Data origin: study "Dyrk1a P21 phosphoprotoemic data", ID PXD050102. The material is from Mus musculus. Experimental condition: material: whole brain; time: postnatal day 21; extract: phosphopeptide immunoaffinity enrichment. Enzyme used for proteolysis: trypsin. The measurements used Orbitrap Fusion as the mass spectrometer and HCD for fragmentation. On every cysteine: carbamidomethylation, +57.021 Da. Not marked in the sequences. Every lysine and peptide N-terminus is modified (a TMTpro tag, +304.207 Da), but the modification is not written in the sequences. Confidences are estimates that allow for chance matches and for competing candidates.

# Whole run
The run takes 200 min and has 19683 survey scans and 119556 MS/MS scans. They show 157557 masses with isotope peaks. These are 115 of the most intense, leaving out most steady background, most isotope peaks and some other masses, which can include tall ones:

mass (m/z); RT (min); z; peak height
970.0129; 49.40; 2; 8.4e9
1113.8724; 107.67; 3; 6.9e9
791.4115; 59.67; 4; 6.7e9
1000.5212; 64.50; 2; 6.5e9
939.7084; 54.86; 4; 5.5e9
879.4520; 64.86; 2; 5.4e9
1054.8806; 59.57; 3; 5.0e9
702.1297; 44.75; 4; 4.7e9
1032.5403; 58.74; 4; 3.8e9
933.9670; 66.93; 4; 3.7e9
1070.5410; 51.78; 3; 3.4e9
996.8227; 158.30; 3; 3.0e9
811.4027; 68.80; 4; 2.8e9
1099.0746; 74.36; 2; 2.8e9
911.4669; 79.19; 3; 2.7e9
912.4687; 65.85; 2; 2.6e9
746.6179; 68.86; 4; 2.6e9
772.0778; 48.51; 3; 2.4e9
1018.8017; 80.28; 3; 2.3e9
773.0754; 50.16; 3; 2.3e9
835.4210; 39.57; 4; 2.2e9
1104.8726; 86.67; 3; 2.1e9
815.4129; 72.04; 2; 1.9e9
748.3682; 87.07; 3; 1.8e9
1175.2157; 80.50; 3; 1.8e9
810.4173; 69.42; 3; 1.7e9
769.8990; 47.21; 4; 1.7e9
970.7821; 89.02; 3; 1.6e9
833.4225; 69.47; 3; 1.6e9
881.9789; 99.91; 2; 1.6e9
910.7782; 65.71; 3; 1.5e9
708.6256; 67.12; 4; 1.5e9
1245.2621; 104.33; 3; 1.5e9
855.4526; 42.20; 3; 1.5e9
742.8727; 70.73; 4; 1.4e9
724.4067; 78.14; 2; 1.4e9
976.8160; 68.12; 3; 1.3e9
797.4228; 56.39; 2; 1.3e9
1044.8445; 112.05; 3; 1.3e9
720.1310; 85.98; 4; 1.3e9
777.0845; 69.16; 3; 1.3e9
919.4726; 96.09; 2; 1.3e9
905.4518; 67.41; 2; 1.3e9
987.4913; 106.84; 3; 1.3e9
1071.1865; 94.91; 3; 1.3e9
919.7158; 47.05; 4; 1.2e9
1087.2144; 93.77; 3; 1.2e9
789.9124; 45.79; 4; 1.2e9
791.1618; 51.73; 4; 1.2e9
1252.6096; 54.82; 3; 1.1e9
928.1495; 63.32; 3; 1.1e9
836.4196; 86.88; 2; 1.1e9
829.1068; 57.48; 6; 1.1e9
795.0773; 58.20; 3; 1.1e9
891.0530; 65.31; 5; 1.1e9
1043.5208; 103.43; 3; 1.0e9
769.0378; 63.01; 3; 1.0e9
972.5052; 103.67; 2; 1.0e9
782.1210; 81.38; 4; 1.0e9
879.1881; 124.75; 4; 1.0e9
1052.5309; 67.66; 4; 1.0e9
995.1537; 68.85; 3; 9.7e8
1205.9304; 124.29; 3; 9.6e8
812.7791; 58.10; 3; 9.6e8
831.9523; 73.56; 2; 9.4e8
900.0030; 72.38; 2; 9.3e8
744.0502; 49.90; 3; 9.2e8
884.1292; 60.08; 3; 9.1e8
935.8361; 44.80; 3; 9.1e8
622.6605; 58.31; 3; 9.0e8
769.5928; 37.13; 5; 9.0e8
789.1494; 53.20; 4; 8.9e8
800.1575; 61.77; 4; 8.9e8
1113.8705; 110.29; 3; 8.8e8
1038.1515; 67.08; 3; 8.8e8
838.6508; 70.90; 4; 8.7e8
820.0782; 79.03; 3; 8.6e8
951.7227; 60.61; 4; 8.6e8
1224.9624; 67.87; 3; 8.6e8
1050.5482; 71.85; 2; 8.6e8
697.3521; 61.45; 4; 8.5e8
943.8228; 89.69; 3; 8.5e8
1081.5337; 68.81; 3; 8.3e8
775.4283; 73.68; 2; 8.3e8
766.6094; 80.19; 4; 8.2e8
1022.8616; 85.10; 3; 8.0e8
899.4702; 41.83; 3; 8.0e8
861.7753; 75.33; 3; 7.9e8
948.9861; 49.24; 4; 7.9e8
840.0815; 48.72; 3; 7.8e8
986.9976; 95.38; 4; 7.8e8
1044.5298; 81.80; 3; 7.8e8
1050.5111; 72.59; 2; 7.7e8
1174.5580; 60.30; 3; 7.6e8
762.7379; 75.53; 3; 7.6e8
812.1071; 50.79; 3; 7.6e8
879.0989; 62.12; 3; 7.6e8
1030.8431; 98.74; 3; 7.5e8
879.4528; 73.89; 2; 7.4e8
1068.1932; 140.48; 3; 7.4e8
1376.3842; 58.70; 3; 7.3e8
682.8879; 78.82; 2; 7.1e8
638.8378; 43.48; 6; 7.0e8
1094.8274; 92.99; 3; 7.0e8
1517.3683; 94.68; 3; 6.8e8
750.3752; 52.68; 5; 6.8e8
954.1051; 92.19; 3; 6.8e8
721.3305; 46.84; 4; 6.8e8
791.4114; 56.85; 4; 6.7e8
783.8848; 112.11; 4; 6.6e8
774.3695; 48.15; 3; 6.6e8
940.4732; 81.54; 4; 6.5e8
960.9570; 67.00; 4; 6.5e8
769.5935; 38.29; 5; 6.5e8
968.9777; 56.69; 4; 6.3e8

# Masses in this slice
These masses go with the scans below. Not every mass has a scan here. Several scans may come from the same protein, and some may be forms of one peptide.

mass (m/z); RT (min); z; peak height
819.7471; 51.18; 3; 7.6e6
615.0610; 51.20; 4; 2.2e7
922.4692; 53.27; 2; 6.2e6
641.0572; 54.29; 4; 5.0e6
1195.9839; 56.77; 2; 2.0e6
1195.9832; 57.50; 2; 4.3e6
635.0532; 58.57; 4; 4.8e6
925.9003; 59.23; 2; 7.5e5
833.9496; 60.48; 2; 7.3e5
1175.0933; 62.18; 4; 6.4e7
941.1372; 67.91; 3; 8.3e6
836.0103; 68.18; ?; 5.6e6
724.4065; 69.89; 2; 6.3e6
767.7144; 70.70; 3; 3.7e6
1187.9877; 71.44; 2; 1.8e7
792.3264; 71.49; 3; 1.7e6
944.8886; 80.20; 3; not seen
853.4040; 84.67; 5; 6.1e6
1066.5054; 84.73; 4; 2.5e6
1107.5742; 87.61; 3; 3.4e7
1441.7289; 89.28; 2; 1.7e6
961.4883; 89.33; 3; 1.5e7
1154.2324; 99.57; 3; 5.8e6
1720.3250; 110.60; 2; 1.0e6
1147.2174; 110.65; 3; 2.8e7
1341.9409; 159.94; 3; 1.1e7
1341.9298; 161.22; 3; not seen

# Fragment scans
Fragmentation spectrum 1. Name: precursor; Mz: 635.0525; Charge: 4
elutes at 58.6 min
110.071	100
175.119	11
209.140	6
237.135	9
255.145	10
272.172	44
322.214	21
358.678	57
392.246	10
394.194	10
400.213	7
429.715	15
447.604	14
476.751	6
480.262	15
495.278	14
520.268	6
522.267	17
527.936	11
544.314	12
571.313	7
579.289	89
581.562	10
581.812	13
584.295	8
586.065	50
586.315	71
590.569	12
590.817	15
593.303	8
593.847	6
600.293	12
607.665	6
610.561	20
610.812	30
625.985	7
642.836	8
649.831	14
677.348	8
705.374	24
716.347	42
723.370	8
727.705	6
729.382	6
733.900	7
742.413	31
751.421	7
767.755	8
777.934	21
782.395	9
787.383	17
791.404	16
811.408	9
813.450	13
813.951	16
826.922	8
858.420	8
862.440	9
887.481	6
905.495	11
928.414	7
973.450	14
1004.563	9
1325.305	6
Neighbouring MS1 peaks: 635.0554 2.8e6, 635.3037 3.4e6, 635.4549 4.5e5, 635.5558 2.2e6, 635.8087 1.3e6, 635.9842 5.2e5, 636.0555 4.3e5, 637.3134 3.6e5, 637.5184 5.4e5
Ion assignments: y1 175.119; y2 272.172; y4 522.267; y5 579.289; y6 716.347; y6(2+) 358.678; y7 787.383; y7(2+) 394.194; y8 858.420; y8(2+) 429.715; y9 973.450; b7(2+) 593.303; b8(2+) 642.836; y2-NH3 255.145; b3-H3PO4(2+) 322.214; b5-H2O(2+) 476.751; b6-H2O(2+) 520.268; b7-H3PO4(2+) 544.314; b7-H2O(2+) 584.295; b8-H3PO4(2+) 593.847; b9-H3PO4(2+) 677.348; b11-H3PO4(2+) 791.404; b12-H3PO4(2+) 826.922; b13-H3PO4(2+) 862.440; precursor-H3PO4(4+) 610.561; imm. H 110.071; precursor-H3PO4(4+) M+1 610.812
Potential peptides:
- RIS(ph)QTSQVS(ph)IDAAHGYSPR (leaning, 75%)
- RIS(ph)QT(ph)SQVSIDAAHGYSPR (doubtful, 10%)
The doubt is over which residue is modified.

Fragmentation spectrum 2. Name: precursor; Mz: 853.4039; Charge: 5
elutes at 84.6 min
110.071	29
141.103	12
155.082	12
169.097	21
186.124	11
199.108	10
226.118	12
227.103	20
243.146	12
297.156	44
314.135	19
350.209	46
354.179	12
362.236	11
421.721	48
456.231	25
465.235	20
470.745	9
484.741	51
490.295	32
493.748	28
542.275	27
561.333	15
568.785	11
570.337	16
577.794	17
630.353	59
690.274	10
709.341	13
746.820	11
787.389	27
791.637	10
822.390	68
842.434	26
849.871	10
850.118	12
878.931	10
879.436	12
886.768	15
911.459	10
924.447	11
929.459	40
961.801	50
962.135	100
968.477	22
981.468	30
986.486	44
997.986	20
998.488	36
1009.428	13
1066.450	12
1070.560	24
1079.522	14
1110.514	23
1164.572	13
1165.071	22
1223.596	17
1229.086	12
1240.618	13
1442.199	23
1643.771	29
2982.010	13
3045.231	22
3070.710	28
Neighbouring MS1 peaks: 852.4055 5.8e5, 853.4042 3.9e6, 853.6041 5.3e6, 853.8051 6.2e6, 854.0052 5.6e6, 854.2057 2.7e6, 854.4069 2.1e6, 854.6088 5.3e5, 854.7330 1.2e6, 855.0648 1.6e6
Ion assignments: y5 570.337; y7 787.389; y8 924.447; y9 981.468; y10 1110.514; y11 1223.596; y13(2+) 709.341; y15 1643.771; y15(2+) 822.390; y16(2+) 878.931; y17(2+) 929.459; y18(2+) 997.986; y19(2+) 1079.522; y21(2+) 1164.572; y22(2+) 1229.086; y26(2+) 1442.199; y26(3+) 961.801; b1 362.236; b2 490.295; b3 561.333; b4-H3PO4 630.353; b6-H3PO4 842.434; b7-H2O 1009.428; b8-H3PO4 986.486; b8-H2O 1066.450; internal PA-CO 141.103; internal GP 155.082; internal PA 169.097; internal PE-CO 199.108; internal QP 226.118; internal PE 227.103; internal PAQ 297.156; internal PES 314.135; internal GPAQ 354.179; imm. H 110.071; y16(2+) M+1 879.436; y26(3+) M+1 962.135; y18(2+) M+1 998.488; y21(2+) M+1 1165.071
Potential peptides:
- GQAS(ph)PDSGPAQPESIEGLYHTIPEGHLEGHGCPLANR (confident, 99%)

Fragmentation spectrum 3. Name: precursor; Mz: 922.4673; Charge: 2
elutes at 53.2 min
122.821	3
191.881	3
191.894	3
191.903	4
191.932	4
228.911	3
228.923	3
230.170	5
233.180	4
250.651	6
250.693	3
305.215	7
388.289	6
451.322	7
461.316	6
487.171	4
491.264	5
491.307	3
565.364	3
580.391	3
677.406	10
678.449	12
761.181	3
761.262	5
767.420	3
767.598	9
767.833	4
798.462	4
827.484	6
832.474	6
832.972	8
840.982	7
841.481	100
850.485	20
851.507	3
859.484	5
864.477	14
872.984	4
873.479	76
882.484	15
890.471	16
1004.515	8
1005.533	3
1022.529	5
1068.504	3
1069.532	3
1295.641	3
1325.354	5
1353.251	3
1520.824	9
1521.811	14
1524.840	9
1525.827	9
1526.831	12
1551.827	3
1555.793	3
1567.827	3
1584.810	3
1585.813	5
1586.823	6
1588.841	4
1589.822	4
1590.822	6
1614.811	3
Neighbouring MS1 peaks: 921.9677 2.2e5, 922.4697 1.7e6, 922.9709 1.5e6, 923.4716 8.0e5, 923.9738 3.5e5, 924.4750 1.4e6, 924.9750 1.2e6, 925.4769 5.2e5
Ion assignments: y1 451.322; y2 565.364; y3 678.449; b1 461.316; b3-H3PO4 677.406; b6-H3PO4 1068.504; b8-H3PO4 1295.641; a2 580.391; precursor-H3PO4(2+) 873.479; precursor-CH4SO(2+) 890.471; whole tag 305.215
Potential peptides:
- RFS(ph)M(ox)EDLNK (leaning, 65%)

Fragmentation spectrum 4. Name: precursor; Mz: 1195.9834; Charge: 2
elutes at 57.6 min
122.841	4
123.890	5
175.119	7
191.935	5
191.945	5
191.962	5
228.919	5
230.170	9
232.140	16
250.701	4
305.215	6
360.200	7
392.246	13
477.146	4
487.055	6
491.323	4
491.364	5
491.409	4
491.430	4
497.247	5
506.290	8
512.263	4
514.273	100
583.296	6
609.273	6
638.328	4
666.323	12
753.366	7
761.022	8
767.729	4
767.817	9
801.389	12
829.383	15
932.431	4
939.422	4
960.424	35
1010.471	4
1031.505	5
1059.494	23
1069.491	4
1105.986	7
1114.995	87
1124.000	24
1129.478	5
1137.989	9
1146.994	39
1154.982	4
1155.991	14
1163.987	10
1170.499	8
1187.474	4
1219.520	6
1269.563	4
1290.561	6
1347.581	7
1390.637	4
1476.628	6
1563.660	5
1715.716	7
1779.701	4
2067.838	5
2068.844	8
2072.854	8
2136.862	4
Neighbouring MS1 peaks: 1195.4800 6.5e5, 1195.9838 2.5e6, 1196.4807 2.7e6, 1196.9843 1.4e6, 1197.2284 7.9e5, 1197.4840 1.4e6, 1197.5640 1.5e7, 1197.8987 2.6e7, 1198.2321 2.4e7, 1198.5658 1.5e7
Ion assignments: y1 175.119; y2 232.140; y3 360.200; y5 514.273; b1 392.246; b2 506.290; b3 666.323; b4 829.383; b5 960.424; b6 1059.494; b7 1219.520; b8 1290.561; b9 1347.581; b10 1476.628; b11 1563.660; y5-NH3 497.247; y6-H3PO4 583.296; b13-H3PO4 1779.701; a3 638.328; a4 801.389; a5 932.431; precursor-H3PO4(2+) 1146.994; precursor-CH4SO(2+) 1163.987; precursor-NH3(2+) 1187.474; whole tag 305.215
Potential peptides:
- SNCYMVCAGESM(ox)S(ph)PGQGR (confident, 99%)

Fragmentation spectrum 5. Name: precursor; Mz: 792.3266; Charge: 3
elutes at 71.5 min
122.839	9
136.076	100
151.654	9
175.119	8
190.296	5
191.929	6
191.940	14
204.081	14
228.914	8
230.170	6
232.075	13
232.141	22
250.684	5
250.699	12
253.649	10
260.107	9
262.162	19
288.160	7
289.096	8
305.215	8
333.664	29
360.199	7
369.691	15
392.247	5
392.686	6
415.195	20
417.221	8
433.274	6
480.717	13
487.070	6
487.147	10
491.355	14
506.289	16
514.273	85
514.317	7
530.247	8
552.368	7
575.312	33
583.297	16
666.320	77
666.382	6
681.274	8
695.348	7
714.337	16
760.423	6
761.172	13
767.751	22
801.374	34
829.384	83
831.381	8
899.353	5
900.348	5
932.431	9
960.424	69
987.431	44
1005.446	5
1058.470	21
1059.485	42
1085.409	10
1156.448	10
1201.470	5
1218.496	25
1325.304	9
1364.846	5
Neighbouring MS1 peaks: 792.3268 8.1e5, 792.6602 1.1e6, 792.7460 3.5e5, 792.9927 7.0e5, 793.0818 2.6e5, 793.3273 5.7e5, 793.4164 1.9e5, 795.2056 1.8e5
Relative to scan 4, the neutral mass is about 15.99 Da lighter. The peaks in common include that scan's b3, b4, b5, b6, y1, y2, y3 and y5.
Ion assignments: y1 175.119; y2 232.141; y3 360.199; y4 417.221; y5 514.273; y6 681.274; y8 899.353; y10 1085.409; y11 1156.448; b1 392.247; b2 506.289; b3 666.320; b4 829.384; b5 960.424; b6 1059.485; y6-H3PO4 583.297; y7-H3PO4 714.337; y8-H3PO4 801.374; y10-H3PO4 987.431; y11-H3PO4 1058.470; y12-H3PO4 1218.496; a5 932.431; internal CA-CO 204.081; internal CA 232.075; internal VC 260.107; internal CAG 289.096; imm. Y 136.076; whole tag 305.215
Potential peptides:
- SNCYMVCAGESMS(ph)PGQGR (confident, 99%)

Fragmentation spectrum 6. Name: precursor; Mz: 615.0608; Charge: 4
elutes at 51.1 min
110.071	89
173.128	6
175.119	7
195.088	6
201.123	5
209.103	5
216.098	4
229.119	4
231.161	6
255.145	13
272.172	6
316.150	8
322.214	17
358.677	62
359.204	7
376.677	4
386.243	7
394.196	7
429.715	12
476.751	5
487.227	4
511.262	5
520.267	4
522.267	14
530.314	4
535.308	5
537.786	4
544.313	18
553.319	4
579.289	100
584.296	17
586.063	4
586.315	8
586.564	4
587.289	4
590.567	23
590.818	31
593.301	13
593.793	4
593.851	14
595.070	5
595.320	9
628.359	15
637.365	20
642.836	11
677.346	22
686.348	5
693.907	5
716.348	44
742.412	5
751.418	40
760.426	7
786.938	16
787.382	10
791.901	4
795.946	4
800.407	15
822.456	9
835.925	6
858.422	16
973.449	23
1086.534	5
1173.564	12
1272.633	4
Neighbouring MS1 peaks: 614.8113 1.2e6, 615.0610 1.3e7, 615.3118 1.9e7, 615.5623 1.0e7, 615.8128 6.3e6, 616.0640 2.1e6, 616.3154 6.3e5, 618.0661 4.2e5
Ion assignments: y1 175.119; y2 272.172; y3 359.204; y4 522.267; y5 579.289; y6 716.348; y6(2+) 358.677; y7 787.382; y7(2+) 394.196; y8 858.422; y8(2+) 429.715; y9 973.449; y9(2+) 487.227; y10 1086.534; y11 1173.564; y11(2+) 587.289; y12 1272.633; b1(2+) 231.161; b7(2+) 593.301; b8(2+) 642.836; b9(2+) 686.348; b11(2+) 800.407; b12(2+) 835.925; y2-NH3 255.145; b3-H3PO4(2+) 322.214; b4-H3PO4(2+) 386.243; b5-H2O(2+) 476.751; b6-H2O(2+) 520.267; b7-H3PO4(2+) 544.313; b7-H2O(2+) 584.296; b8-H3PO4(2+) 593.851; b9-H3PO4(2+) 637.365; b9-H2O(2+) 677.346; b10-H3PO4(2+) 693.907; b11-H3PO4(2+) 751.418; b11-NH3(2+) 791.901; b12-H3PO4(2+) 786.938; b13-H3PO4(2+) 822.456; precursor-H3PO4(4+) 590.567; internal SI-CO 173.128; internal HG 195.088; internal SI 201.123; internal AH 209.103; internal SQ 216.098; internal ID 229.119; internal SID 316.150; imm. H 110.071; precursor-H3PO4(4+) M+1 590.818
Potential peptides:
- RIS(ph)QTSQVSIDAAHGYSPR (confident, 98%)

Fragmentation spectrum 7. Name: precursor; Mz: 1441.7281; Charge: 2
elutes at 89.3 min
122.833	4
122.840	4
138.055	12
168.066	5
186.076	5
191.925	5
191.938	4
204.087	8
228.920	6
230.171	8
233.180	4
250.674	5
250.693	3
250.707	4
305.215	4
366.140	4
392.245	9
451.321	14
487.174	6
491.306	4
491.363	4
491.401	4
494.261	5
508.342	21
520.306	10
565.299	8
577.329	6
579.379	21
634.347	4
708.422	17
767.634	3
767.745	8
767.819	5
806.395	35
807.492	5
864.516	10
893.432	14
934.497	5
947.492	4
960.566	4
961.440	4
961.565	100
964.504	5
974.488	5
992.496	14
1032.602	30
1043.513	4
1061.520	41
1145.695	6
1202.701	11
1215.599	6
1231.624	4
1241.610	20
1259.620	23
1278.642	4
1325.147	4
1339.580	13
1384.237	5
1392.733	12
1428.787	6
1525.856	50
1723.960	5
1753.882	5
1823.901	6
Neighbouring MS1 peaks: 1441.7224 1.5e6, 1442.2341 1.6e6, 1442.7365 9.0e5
Ion assignments: y1 451.321; y2 508.342; y3 579.379; y4 708.422; y5 807.492; y6 864.516; y7 961.565; y8 1032.602; y9 1145.695; y10 1202.701; y12 1428.787; y13 1525.856; y15 1723.960; b1 392.245; b2 520.306; b3 577.329; b4 634.347; b6 806.395; b7 893.432; b8 992.496; b8-H2O 974.488; b9-H3PO4 1061.520; b11-H3PO4 1259.620; b11-H2O 1339.580; b17-H3PO4 1823.901; a8 964.504; precursor-H3PO4(2+) 1392.733; internal PPEGL 494.261; internal PPEGLA 565.299; whole tag 305.215
Potential peptides:
- SQGGGDSVS(ph)PTPPEGLAPGVEAGK (confident, 99%)

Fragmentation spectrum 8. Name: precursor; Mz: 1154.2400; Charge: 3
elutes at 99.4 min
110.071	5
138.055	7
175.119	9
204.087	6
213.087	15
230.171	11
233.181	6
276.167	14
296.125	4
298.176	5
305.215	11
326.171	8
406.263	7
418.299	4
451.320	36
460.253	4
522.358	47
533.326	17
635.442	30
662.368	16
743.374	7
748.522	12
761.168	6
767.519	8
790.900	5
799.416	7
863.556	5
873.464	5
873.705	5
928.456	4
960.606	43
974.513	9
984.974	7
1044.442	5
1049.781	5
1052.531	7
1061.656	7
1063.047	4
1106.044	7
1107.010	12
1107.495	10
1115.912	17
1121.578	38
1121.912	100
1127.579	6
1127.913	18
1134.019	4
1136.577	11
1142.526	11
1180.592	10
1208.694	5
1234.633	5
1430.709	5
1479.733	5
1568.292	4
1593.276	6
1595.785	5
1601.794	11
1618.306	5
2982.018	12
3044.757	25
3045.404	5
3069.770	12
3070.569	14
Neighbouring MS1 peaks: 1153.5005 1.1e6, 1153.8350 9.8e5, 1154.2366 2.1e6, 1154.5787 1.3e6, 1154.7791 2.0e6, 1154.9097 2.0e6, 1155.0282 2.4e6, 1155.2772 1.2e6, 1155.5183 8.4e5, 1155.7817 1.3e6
Ion assignments: y1 175.119; y7 799.416; y8 928.456; y14(2+) 790.900; y19(2+) 1052.531; y21(2+) 1136.577; b1 406.263; y21-H2O(2+) 1127.579; precursor-H3PO4(3+) 1121.578; whole tag 305.215; precursor-H3PO4(3+) M+1 1121.912
Potential peptides:
- TVS(ph)ETSLSPAPSLPEAAQRPEEPVPEAMR (tentative, 40%)
- TVSET(ph)SLSPAPSLPEAAQRPEEPVPEAMR (doubtful, 20%)
- TVSETS(ph)LSPAPSLPEAAQRPEEPVPEAMR (doubtful, 15%)
- TVSETSLS(ph)PAPSLPEAAQRPEEPVPEAMR (doubtful, 15%)
The doubt is over which residue is modified.

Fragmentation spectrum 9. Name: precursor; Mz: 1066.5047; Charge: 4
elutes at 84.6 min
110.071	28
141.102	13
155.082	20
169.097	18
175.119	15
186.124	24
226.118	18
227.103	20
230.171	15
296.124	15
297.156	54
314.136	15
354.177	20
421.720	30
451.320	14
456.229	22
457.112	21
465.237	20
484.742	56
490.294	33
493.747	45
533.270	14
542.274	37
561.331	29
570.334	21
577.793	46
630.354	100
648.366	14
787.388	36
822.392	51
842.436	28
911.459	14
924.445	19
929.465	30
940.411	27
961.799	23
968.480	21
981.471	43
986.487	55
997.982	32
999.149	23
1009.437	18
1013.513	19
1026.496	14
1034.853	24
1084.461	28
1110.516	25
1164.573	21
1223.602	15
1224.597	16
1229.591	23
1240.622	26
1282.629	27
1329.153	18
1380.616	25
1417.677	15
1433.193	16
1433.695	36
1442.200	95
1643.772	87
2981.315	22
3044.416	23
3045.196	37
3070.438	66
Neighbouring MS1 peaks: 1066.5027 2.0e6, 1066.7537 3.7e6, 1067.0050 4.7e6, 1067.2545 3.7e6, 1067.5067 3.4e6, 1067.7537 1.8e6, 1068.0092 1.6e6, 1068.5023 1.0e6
Same neutral mass as scan 2, in a different charge state and at about the same time. The peaks in common include that scan's y11, y15, y15(2+), y17(2+), y18(2+), y21(2+), y26(2+) and y26(3+).
Ion assignments: y1 175.119; y5 570.334; y7 787.388; y8 924.445; y9 981.471; y10 1110.516; y11 1223.602; y13 1417.677; y15 1643.772; y15(2+) 822.392; y17(2+) 929.465; y18(2+) 997.982; y21(2+) 1164.573; y24(2+) 1329.153; y26(2+) 1442.200; y26(3+) 961.799; b2 490.294; b3 561.331; b6 940.411; b8 1084.461; b11 1380.616; y26-H2O(2+) 1433.193; y26-NH3(2+) 1433.695; b4-H3PO4 630.354; b6-H3PO4 842.436; b7-H2O 1009.437; b8-H3PO4 986.487; b11-H3PO4 1282.629; internal PA-CO 141.102; internal GP 155.082; internal PA 169.097; internal QP 226.118; internal PE 227.103; internal PES-H2O 296.124; internal PAQ 297.156; internal PES 314.136; internal GPAQ 354.177; imm. H 110.071; y11 M+1 1224.597
Potential peptides:
- GQAS(ph)PDSGPAQPESIEGLYHTIPEGHLEGHGCPLANR (confident, 99%)

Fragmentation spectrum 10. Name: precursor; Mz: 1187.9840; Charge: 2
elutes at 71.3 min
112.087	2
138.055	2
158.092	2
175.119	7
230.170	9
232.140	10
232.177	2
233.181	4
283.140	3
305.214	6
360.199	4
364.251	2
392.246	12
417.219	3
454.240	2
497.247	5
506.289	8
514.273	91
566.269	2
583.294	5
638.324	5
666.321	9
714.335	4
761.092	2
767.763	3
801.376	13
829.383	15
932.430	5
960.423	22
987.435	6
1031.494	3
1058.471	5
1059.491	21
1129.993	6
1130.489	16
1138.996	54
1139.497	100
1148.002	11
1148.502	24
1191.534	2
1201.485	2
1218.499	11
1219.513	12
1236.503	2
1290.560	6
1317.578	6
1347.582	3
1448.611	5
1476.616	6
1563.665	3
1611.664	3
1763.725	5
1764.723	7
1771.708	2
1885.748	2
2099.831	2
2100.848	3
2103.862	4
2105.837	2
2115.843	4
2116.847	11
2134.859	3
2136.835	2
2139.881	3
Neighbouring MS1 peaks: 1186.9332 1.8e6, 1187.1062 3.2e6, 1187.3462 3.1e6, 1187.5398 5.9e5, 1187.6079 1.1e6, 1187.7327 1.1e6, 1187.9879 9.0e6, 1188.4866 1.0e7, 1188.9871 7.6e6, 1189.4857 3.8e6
Same neutral mass as scan 5, in a different charge state and at about the same time. The peaks in common include scan 5's b4, b5, b6, y1, y2, y3, y4 and y5.
Ion assignments: y1 175.119; y2 232.140; y3 360.199; y4 417.219; y5 514.273; b1 392.246; b2 506.289; b3 666.321; b4 829.383; b5 960.423; b6 1059.491; b7 1219.513; b8 1290.560; b9 1347.582; b10 1476.616; b11 1563.665; y1-NH3 158.092; y5-NH3 497.247; y6-H3PO4 583.294; y7-H3PO4 714.335; y10-H3PO4 987.435; y11-H3PO4 1058.471; y12-H3PO4 1218.499; y13-H3PO4 1317.578; y14-H3PO4 1448.611; y15-H3PO4 1611.664; y16-H3PO4 1771.708; y17-H3PO4 1885.748; b13-H3PO4 1763.725; a1 364.251; a3 638.324; a5 932.430; a6 1031.494; a7 1191.534; precursor-H3PO4(2+) 1138.996; internal PGQ 283.140; imm. R-NH3 112.087; whole tag 305.214; precursor-H3PO4(2+) M+1 1139.497; b13-H3PO4 M+1 1764.723
Potential peptides:
- SNCYMVCAGESMS(ph)PGQGR (confident, 99%)

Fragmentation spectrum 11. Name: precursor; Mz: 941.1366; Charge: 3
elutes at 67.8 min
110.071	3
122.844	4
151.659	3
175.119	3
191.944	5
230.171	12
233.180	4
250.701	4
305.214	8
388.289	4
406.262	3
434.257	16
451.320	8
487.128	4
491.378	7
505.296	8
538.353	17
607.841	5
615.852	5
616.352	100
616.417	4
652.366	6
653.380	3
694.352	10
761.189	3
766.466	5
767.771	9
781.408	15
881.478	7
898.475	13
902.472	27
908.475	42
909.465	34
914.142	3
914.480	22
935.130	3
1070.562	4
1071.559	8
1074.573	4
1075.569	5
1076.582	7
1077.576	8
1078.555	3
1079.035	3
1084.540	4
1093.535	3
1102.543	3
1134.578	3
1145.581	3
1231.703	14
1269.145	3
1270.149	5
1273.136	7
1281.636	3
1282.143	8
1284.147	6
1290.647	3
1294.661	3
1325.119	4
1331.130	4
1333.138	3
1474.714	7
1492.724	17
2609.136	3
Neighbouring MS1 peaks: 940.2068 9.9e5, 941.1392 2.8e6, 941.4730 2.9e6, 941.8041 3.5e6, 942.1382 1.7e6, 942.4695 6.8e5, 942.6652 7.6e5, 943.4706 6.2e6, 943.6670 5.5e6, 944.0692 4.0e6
Ion assignments: y1 451.320; y2 538.353; y3 653.380; y4 766.466; y8 1231.703; y8(2+) 616.352; b1 434.257; b2 505.296; b3 652.366; b4 781.408; b5 909.465; b7 1134.578; y8-NH3(2+) 607.841; y18-H3PO4(2+) 1145.581; b11-H3PO4 1492.724; b17-H3PO4(2+) 1093.535; a1 406.262; precursor-H3PO4(3+) 908.475; precursor-H2O(3+) 935.130; internal PPRDLD 694.352; whole tag 305.214
Potential peptides:
- EAFEQPQTSST(ph)PPRDLDSK (tentative, 55%)
- EAFEQPQTS(ph)STPPRDLDSK (doubtful, 20%)
- EAFEQPQTSS(ph)TPPRDLDSK (doubtful, 10%)
- EAFEQPQT(ph)SSTPPRDLDSK (doubtful, 10%)
The doubt is over which residue is modified.

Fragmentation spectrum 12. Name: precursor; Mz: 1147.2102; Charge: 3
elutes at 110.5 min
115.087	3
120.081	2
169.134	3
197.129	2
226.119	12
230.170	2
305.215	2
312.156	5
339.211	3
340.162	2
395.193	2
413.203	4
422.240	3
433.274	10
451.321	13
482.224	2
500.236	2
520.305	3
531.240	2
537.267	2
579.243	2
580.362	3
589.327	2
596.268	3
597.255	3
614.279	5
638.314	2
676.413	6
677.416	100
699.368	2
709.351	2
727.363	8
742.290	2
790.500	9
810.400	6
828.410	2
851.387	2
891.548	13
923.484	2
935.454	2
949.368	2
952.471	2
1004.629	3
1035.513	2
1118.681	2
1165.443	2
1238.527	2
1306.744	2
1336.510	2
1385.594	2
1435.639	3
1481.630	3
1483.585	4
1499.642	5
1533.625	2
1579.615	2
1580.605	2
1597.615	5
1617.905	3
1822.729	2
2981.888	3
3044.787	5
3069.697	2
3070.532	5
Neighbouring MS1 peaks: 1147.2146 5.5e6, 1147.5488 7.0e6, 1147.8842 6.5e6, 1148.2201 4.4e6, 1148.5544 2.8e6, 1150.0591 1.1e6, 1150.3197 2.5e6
Ion assignments: y1 451.321; y2 580.362; y3 677.416; y3(2+) 339.211; y4 790.500; y5 891.548; y6 1004.629; y7 1118.681; y9 1306.744; y12 1617.905; b1 433.274; b2 520.305; b5 949.368; b7 1165.443; b9 1336.510; b10 1483.585; b11 1597.615; b13 1822.729; b3-H3PO4 589.327; b5-H3PO4 851.387; b9-H3PO4 1238.527; b10-H3PO4 1385.594; b11-H3PO4 1499.642; b11-CH4SO 1533.625; b11-H2O 1579.615; b11-NH3 1580.605; internal PV-CO 169.134; internal PV 197.129; internal PQ 226.119; internal PVD 312.156; internal NPQ 340.162; internal PVDT 413.203; internal PQPV 422.240; internal PVDTS 500.236; internal PQPVD 537.267; internal PVDTSN 614.279; internal PQPVDT 638.314; imm. F 120.081; whole tag 305.215
Potential peptides:
- QSS(ph)M(ox)DSEGNFNPQPVDTSNITIPEK (fairly confident, 95%)

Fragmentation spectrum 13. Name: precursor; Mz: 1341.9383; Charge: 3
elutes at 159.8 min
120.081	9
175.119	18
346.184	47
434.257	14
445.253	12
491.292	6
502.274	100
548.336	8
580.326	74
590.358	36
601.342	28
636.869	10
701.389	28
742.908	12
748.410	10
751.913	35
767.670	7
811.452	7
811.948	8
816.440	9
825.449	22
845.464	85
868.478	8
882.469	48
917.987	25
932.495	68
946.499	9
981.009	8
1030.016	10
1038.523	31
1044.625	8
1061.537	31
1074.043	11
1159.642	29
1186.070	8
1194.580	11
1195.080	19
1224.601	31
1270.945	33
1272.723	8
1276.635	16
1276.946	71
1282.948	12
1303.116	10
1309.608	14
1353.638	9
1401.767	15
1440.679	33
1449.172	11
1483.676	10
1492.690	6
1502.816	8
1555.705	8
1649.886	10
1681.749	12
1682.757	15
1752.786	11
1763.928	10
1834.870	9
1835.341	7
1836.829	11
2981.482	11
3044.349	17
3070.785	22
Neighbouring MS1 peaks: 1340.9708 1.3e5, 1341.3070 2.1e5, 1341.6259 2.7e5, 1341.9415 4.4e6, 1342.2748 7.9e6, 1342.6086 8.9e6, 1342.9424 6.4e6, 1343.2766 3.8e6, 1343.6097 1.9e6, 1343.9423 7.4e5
Ion assignments: y1 175.119; y3 346.184; y4 445.253; y5 502.274; y6 601.342; y7 748.410; y8 845.464; y9 932.495; y10 1061.537; y11 1224.601; y12 1353.638; y13 1440.679; y14 1555.705; b1 434.257; b2 590.358; b6 1044.625; b7 1159.642; b7(2+) 580.326; b8 1272.723; b8(2+) 636.869; b9 1401.767; b9(2+) 701.389; b10 1502.816; b10(2+) 751.913; b11 1649.886; b11(2+) 825.449; b12 1763.928; b12(2+) 882.469; b13(2+) 917.987; b14(2+) 946.499; y16-H3PO4 1681.749; y17-H3PO4 1752.786; b10-H2O(2+) 742.908; b11-H2O(2+) 816.440; b15-H3PO4(2+) 981.009; b16-H3PO4(2+) 1038.523; b17-H3PO4(2+) 1074.043; imm. F 120.081; y16-H3PO4 M+1 1682.757
Potential peptides:
- ERPPFIDLETFNAGS(ph)DAGS(ph)DSEYESPFVGVGNR (confident, 99%)

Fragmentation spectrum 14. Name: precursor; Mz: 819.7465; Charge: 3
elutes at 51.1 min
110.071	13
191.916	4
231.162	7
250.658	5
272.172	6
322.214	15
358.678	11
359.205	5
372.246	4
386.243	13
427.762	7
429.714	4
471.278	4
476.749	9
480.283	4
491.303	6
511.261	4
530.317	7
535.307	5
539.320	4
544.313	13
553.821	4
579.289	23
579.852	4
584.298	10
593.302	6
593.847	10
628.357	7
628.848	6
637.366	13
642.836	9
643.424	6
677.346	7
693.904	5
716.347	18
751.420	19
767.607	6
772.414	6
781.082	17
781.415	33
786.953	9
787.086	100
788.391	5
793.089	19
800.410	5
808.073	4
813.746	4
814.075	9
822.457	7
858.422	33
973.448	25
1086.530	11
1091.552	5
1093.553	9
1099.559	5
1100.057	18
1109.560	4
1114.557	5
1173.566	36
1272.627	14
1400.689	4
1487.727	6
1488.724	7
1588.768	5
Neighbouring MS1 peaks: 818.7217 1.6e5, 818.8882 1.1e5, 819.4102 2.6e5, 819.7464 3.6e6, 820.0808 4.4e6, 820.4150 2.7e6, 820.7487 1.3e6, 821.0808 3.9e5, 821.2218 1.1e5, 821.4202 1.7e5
Same neutral mass as scan 6, at another charge and at about the same time. The peaks in common include scan 6's y6, y6(2+), y8, y8(2+), y9, y10, y11 and y12.
Ion assignments: y2 272.172; y3 359.205; y5 579.289; y6 716.347; y6(2+) 358.678; y8 858.422; y8(2+) 429.714; y9 973.448; y10 1086.530; y11 1173.566; y12 1272.627; y13 1400.689; y14 1487.727; y15 1588.768; b1(2+) 231.162; b7(2+) 593.302; b8(2+) 642.836; b11(2+) 800.410; b3-H3PO4 643.424; b3-H3PO4(2+) 322.214; b4-H3PO4(2+) 386.243; b5-H2O(2+) 476.749; b6-H3PO4(2+) 480.283; b7-H3PO4(2+) 544.313; b7-H2O(2+) 584.298; b8-H3PO4(2+) 593.847; b9-H3PO4(2+) 637.366; b9-H2O(2+) 677.346; b10-H3PO4(2+) 693.904; b11-H3PO4(2+) 751.420; b13-H3PO4(2+) 822.457; precursor-H3PO4(3+) 787.086; precursor-H2O(3+) 813.746; precursor-NH3(3+) 814.075; imm. H 110.071; y14 M+1 1488.724
Potential peptides:
- RIS(ph)QTSQVSIDAAHGYSPR (confident, 99%)

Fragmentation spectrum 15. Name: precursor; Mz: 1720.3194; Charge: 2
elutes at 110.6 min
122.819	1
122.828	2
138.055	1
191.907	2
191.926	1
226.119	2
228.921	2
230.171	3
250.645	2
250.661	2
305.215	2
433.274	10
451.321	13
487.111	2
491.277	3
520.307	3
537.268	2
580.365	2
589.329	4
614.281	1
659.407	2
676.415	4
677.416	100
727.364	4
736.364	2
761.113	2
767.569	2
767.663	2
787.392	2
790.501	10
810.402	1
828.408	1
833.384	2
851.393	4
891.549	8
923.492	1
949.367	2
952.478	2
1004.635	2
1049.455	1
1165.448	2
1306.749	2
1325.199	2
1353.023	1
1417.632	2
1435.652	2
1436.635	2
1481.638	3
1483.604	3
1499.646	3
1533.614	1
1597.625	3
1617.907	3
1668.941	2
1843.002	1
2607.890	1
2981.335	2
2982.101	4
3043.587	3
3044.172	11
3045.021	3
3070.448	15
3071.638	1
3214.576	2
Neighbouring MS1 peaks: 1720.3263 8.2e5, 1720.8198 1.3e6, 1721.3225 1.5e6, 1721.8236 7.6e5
Same neutral mass as scan 12, at another charge and at about the same time. Shared peaks include scan 12's y1, y2, y3, y4, y5, y6, y9 and y12.
Ion assignments: y1 451.321; y2 580.365; y3 677.416; y4 790.501; y5 891.549; y6 1004.635; y9 1306.749; y12 1617.907; y14 1843.002; b1 433.274; b2 520.307; b5 949.367; b7 1165.448; b11 1597.625; y3-H2O 659.407; b3-H3PO4 589.329; b4-H3PO4 736.364; b5-H3PO4 851.393; b11-H3PO4 1499.646; b11-CH4SO 1533.614; internal PQ 226.119; internal PQPVD 537.268; internal PVDTSN 614.281; whole tag 305.215
Potential peptides:
- QSS(ph)M(ox)DSEGNFNPQPVDTSNITIPEK (fairly confident, 95%)

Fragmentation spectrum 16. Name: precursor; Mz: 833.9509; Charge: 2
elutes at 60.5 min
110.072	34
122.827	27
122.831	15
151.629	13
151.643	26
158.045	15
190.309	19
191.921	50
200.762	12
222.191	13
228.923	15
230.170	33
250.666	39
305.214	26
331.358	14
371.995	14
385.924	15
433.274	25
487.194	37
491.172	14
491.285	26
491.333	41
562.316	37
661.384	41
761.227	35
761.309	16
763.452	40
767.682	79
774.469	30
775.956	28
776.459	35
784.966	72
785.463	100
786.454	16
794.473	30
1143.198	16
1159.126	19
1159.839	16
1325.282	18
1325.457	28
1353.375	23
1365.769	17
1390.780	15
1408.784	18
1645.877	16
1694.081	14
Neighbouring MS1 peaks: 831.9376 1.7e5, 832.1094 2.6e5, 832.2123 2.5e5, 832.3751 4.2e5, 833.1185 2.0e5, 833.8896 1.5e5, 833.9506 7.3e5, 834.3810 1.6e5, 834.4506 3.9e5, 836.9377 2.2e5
Ion assignments: b1 433.274; b2 562.316; b3 661.384; b4 774.469; precursor-H3PO4(2+) 784.966; whole tag 305.214; precursor-H3PO4(2+) M+1 785.463
Potential peptides:
- QEVIS(ph)TSSK (doubtful, 35%)
- QEVISTSS(ph)K (doubtful, 35%)
- QEVIST(ph)SSK (doubtful, 20%)
- QEVISTS(ph)SK (doubtful, 10%)
The doubt is over which residue is modified.

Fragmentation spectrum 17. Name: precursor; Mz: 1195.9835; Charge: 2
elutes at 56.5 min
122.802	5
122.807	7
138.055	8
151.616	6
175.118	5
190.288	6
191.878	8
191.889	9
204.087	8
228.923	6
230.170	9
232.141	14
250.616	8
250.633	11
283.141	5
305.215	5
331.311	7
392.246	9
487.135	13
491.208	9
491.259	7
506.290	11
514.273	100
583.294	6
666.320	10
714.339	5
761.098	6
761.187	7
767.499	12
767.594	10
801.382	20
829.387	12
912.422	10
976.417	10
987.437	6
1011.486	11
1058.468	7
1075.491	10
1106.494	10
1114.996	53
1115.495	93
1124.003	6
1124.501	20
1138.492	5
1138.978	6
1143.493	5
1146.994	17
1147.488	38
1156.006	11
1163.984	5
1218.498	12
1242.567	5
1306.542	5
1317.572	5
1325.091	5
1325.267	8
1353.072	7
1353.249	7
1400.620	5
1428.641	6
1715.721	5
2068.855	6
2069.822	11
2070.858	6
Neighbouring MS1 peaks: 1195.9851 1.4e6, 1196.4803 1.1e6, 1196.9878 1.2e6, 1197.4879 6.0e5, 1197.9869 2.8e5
Same precursor as scan 4. A modification may sit on another residue here, which would move the fragments between the two sites. Recurring here: scan 4's b1, b2, b3, b4, y1, y2 and y5.
Ion assignments: y1 175.118; y2 232.141; y5 514.273; b1 392.246; b2 506.290; b3 666.320; b4 829.387; b5 976.417; b6 1075.491; b8 1306.542; y6-H3PO4 583.294; y7-H3PO4 714.339; y10-H3PO4 987.437; y13-H3PO4 1317.572; b5-CH4SO 912.422; b6-CH4SO 1011.486; b6-NH3 1058.468; b7-NH3 1218.498; precursor-H3PO4(2+) 1146.994; precursor-CH4SO(2+) 1163.984; internal PGQ 283.141; whole tag 305.215; precursor-H3PO4(2+) M+1 1147.488
Potential peptides:
- SNCYM(ox)VCAGESMS(ph)PGQGR (confident, 99%)

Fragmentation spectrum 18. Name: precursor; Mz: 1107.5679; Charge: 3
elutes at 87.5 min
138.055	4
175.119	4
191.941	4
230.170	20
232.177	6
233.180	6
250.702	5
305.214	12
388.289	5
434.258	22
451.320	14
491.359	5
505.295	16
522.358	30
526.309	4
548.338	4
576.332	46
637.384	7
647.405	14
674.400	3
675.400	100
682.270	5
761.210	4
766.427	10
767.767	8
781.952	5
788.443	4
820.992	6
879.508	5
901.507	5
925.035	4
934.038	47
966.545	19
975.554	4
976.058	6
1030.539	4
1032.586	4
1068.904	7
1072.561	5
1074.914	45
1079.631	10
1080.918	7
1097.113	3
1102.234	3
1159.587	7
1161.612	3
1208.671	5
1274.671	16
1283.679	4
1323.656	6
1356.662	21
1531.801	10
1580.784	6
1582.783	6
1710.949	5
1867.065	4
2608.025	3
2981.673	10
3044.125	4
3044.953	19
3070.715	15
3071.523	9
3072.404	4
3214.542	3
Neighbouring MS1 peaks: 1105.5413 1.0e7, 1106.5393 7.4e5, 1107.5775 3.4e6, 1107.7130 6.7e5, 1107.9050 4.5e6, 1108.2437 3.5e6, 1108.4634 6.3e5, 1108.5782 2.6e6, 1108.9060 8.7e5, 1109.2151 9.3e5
Ion assignments: y1 451.320; y2 522.358; y3 637.384; y4 766.427; y5 879.508; y6 966.545; y7 1079.631; y8 1208.671; y9(2+) 820.992; y11 1867.065; y11(2+) 934.038; y18(2+) 1323.656; b1 434.258; b2 505.295; b3 576.332; b4 675.400; b7 1030.539; b8 1159.587; y11-H2O(2+) 925.035; y12-H3PO4(2+) 975.554; y14-H3PO4(2+) 1032.586; y16-H3PO4(2+) 1161.612; y18-H3PO4(2+) 1274.671; b11-H3PO4 1356.662; b15-H3PO4(2+) 1072.561; a3 548.338; a4 647.405; precursor-H3PO4(3+) 1074.914; internal PEKE 788.443; whole tag 305.214; y12-H3PO4(2+) M+1 976.058
Potential peptides:
- EAAVPEEEGGT(ph)PEKEISIEDAK (confident, 99%)

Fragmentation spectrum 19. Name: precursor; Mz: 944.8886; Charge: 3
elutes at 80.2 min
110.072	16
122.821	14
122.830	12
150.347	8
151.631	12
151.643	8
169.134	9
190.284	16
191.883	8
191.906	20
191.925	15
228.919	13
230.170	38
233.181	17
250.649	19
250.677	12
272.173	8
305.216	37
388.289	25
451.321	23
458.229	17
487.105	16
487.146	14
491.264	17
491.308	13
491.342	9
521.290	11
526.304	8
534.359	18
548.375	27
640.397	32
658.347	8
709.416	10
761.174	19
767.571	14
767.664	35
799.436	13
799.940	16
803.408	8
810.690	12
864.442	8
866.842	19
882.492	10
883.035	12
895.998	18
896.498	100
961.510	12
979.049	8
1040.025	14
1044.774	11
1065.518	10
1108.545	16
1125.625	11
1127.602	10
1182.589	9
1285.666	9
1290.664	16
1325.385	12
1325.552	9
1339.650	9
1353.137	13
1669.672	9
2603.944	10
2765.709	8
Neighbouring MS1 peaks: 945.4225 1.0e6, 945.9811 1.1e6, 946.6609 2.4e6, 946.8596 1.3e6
Ion assignments: no assignments
Potential peptides: no reliable match

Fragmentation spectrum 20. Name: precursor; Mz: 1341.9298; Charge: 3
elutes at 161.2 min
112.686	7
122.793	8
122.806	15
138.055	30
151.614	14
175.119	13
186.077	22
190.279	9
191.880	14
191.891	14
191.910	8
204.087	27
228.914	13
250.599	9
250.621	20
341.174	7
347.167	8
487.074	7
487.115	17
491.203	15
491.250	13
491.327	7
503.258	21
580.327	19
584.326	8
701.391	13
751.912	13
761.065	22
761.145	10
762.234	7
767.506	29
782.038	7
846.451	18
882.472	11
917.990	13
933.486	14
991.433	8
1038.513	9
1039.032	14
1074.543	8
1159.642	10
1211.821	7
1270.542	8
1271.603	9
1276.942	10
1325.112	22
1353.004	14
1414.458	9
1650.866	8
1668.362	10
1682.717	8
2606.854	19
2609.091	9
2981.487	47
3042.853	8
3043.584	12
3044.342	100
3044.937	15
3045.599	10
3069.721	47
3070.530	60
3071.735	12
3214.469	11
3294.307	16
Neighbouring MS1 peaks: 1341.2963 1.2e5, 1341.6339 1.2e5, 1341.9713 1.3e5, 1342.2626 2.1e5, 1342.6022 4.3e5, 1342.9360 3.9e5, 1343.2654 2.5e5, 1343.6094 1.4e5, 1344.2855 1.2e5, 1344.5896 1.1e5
Ion assignments: y1 175.119; b7 1159.642; b7(2+) 580.327; b9(2+) 701.391; b10(2+) 751.912; b12(2+) 882.472; b13(2+) 917.990
Potential peptides:
- ERPPFIDLETFNAGS(ph)DAGSDSEYES(ph)PFVGVGNR (doubtful, 20%)
- ERPPFIDLETFNAGS(ph)DAGSDSEY(ph)ESPFVGVGNR (doubtful, 5%)
- ERPPFIDLETFNAGSDAGSDS(ph)EYES(ph)PFVGVGNR (doubtful, 5%)
- ERPPFIDLETFNAGSDAGSDSEY(ph)ES(ph)PFVGVGNR (doubtful, 5%)
The doubt is over which residue is modified.

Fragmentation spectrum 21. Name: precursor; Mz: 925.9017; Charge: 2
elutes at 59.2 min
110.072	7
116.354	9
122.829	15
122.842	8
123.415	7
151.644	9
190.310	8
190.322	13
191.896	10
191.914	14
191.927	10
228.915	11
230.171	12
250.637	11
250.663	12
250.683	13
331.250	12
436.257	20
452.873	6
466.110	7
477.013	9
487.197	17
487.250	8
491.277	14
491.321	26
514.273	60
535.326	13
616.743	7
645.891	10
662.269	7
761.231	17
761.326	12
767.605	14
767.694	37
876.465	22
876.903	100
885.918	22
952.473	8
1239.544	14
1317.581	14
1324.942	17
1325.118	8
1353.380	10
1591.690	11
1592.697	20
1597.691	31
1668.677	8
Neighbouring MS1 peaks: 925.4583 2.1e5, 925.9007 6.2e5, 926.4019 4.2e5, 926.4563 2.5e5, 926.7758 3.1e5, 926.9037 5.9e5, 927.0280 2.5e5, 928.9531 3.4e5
Compared with scan 10, this peptide measures about 524.16 Da lighter. Recurring here: that scan's y5. Shifted by that mass: scan 10's b5 to 436.257 (b1 here), b6 to 535.326 (b2 here), b10 to 952.473 (b6 here).
Ion assignments: y5 514.273; b1 436.257; b2 535.326; b6 952.473; y13-H3PO4 1317.581; b9-H3PO4 1239.544; precursor-H3PO4(2+) 876.903
Potential peptides:
- MVCAGESMS(ph)PGQGR (tentative, 50%)
- MVCAGES(ph)MSPGQGR (doubtful, 10%)
The doubt is over which residue is modified.

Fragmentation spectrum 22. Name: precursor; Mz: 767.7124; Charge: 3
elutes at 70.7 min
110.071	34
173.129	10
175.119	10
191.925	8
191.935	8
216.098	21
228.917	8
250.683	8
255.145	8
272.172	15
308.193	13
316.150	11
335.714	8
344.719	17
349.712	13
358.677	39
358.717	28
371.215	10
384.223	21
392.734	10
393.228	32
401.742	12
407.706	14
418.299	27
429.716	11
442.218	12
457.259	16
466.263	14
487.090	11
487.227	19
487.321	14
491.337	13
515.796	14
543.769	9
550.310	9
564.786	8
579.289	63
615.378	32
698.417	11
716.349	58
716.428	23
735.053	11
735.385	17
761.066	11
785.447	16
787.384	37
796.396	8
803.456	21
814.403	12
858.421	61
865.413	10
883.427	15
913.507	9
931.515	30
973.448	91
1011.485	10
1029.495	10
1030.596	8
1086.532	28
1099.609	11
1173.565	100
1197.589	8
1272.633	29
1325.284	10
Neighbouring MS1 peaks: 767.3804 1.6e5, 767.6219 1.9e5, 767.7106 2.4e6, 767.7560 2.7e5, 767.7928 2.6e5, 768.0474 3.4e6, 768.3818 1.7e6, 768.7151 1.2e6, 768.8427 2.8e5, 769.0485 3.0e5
Compared with scan 6, the neutral mass is about 156.10 Da lighter. Shared peaks include that scan's y7, y8, y8(2+), y9, y9(2+), y10, y11 and y12.
Ion assignments: y1 175.119; y2 272.172; y5 579.289; y6 716.349; y6(2+) 358.677; y7 787.384; y8 858.421; y8(2+) 429.716; y9 973.448; y9(2+) 487.227; y10 1086.532; y10(2+) 543.769; y11 1173.565; y12 1272.633; b1 418.299; b4 814.403; b6 1029.495; y2-NH3 255.145; b2-H3PO4 487.321; b3-H3PO4 615.378; b4-H3PO4 716.428; b4-H2O 796.396; b5-H3PO4 803.456; b5-H2O 883.427; b6-H3PO4 931.515; b6-H2O 1011.485; b8-H2O 1197.589; precursor-H3PO4(3+) 735.053; internal SQ 216.098; internal SID 316.150; imm. H 110.071; precursor-H3PO4(3+) M+1 735.385
Potential peptides:
- IS(ph)QTSQVSIDAAHGYSPR (confident, 99%)

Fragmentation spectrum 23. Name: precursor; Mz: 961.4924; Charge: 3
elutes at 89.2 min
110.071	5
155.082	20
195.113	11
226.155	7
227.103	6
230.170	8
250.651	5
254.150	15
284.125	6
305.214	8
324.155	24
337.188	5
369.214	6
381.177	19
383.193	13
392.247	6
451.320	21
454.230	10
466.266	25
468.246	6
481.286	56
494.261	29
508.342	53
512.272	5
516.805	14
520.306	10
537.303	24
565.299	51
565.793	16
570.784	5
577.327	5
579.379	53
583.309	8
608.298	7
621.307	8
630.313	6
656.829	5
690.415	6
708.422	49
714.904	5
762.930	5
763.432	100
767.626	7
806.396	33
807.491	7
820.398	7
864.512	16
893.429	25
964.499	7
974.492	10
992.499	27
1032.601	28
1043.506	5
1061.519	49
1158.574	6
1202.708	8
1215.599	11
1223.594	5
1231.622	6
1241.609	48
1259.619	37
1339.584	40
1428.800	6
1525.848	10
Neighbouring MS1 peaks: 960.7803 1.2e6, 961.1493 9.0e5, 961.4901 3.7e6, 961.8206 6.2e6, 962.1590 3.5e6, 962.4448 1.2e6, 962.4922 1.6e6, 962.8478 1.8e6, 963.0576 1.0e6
The same neutral mass as scan 7, at another charge and at about the same time. Shared peaks include that scan's y3, y4, y5, y6, y8, y10, y12 and y13.
Ion assignments: y1 451.320; y2 508.342; y3 579.379; y4 708.422; y5 807.491; y6 864.512; y7(2+) 481.286; y8 1032.601; y8(2+) 516.805; y10 1202.708; y12 1428.800; y12(2+) 714.904; y13 1525.848; y13(2+) 763.432; b1 392.247; b2 520.306; b3 577.327; b6 806.396; b7 893.429; b8 992.499; y4-H2O 690.415; b8-H2O 974.492; b9-H3PO4 1061.519; b10-H3PO4 1158.574; b11-H3PO4 1259.619; b11-H2O 1339.584; a8 964.499; internal PG 155.082; internal PP 195.113; internal PE 227.103; internal PGV 254.150; internal PEG 284.125; internal PPE 324.155; internal PPEG 381.177; internal PGVE 383.193; internal PGVEA 454.230; internal PEGLA 468.246; internal PPEGL 494.261; internal PPEGLA 565.299; whole tag 305.214
Potential peptides:
- SQGGGDSVS(ph)PTPPEGLAPGVEAGK (confident, 99%)

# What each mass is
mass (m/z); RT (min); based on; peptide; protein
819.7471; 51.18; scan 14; RIS(ph)QTSQVSIDAAHGYSPR; Ryr2
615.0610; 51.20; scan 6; RIS(ph)QTSQVSIDAAHGYSPR; Ryr2
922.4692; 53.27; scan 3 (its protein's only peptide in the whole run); RFS(ph)M(ox)EDLNK (uncertain); Cdk18, if the peptide is right (rests on one peptide)
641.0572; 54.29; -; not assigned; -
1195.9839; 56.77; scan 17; SNCYM(ox)VCAGESMS(ph)PGQGR; Ryr2
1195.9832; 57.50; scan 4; SNCYMVCAGESM(ox)S(ph)PGQGR; Ryr2
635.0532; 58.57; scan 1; RIS(ph)QTSQVS(ph)IDAAHGYSPR (site uncertain); Ryr2
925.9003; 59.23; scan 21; MVCAGESMS(ph)PGQGR (uncertain); Ryr2, if the peptide is right
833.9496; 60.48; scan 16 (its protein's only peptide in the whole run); QEVIS(ph)TSSK (site uncertain); Rack1 (rests on one peptide)
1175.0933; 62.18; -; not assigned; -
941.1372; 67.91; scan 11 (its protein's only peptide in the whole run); EAFEQPQTSST(ph)PPRDLDSK (site uncertain); Map2k6 (rests on one peptide)
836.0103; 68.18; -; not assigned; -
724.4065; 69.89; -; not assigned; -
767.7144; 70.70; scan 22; IS(ph)QTSQVSIDAAHGYSPR; Ryr2
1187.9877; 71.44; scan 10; SNCYMVCAGESMS(ph)PGQGR; Ryr2
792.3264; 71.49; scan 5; SNCYMVCAGESMS(ph)PGQGR; Ryr2
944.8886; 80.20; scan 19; not assigned; -
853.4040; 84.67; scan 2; GQAS(ph)PDSGPAQPESIEGLYHTIPEGHLEGHGCPLANR; Radil
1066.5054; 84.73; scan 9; GQAS(ph)PDSGPAQPESIEGLYHTIPEGHLEGHGCPLANR; Radil
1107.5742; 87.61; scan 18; EAAVPEEEGGT(ph)PEKEISIEDAK; Ryr2
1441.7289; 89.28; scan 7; SQGGGDSVS(ph)PTPPEGLAPGVEAGK; Abr
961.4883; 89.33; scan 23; SQGGGDSVS(ph)PTPPEGLAPGVEAGK; Abr
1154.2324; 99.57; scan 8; TVS(ph)ETSLSPAPSLPEAAQRPEEPVPEAMR (site uncertain); Radil
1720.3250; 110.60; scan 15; QSS(ph)M(ox)DSEGNFNPQPVDTSNITIPEK; Ryr2
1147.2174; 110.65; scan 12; QSS(ph)M(ox)DSEGNFNPQPVDTSNITIPEK; Ryr2
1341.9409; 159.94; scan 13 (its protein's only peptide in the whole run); ERPPFIDLETFNAGS(ph)DAGS(ph)DSEYESPFVGVGNR; Slc39a3 (rests on one peptide)
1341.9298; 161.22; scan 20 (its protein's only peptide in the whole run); ERPPFIDLETFNAGS(ph)DAGSDSEYES(ph)PFVGVGNR (only a guess); Slc39a3, if the peptide is right (rests on one peptide)

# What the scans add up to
- Scans 1, 4, 5, 6, 10, 12, 14, 15, 17, 18 and 22: 5 peptides of Ryanodine receptor 2 (Ryr2, E9Q401). These scans cover residues 1483-1500, 1854-1875, 2691-2715 and 2805-2823 of its 4966 residues. Scan 21 may belong here too.
- Scans 2, 8 and 9: 2 peptides of Ras-associating and dilute domain-containing protein (Radil, Q69Z89). These scans cover residues 243-271 and 840-876 of its 1099 residues.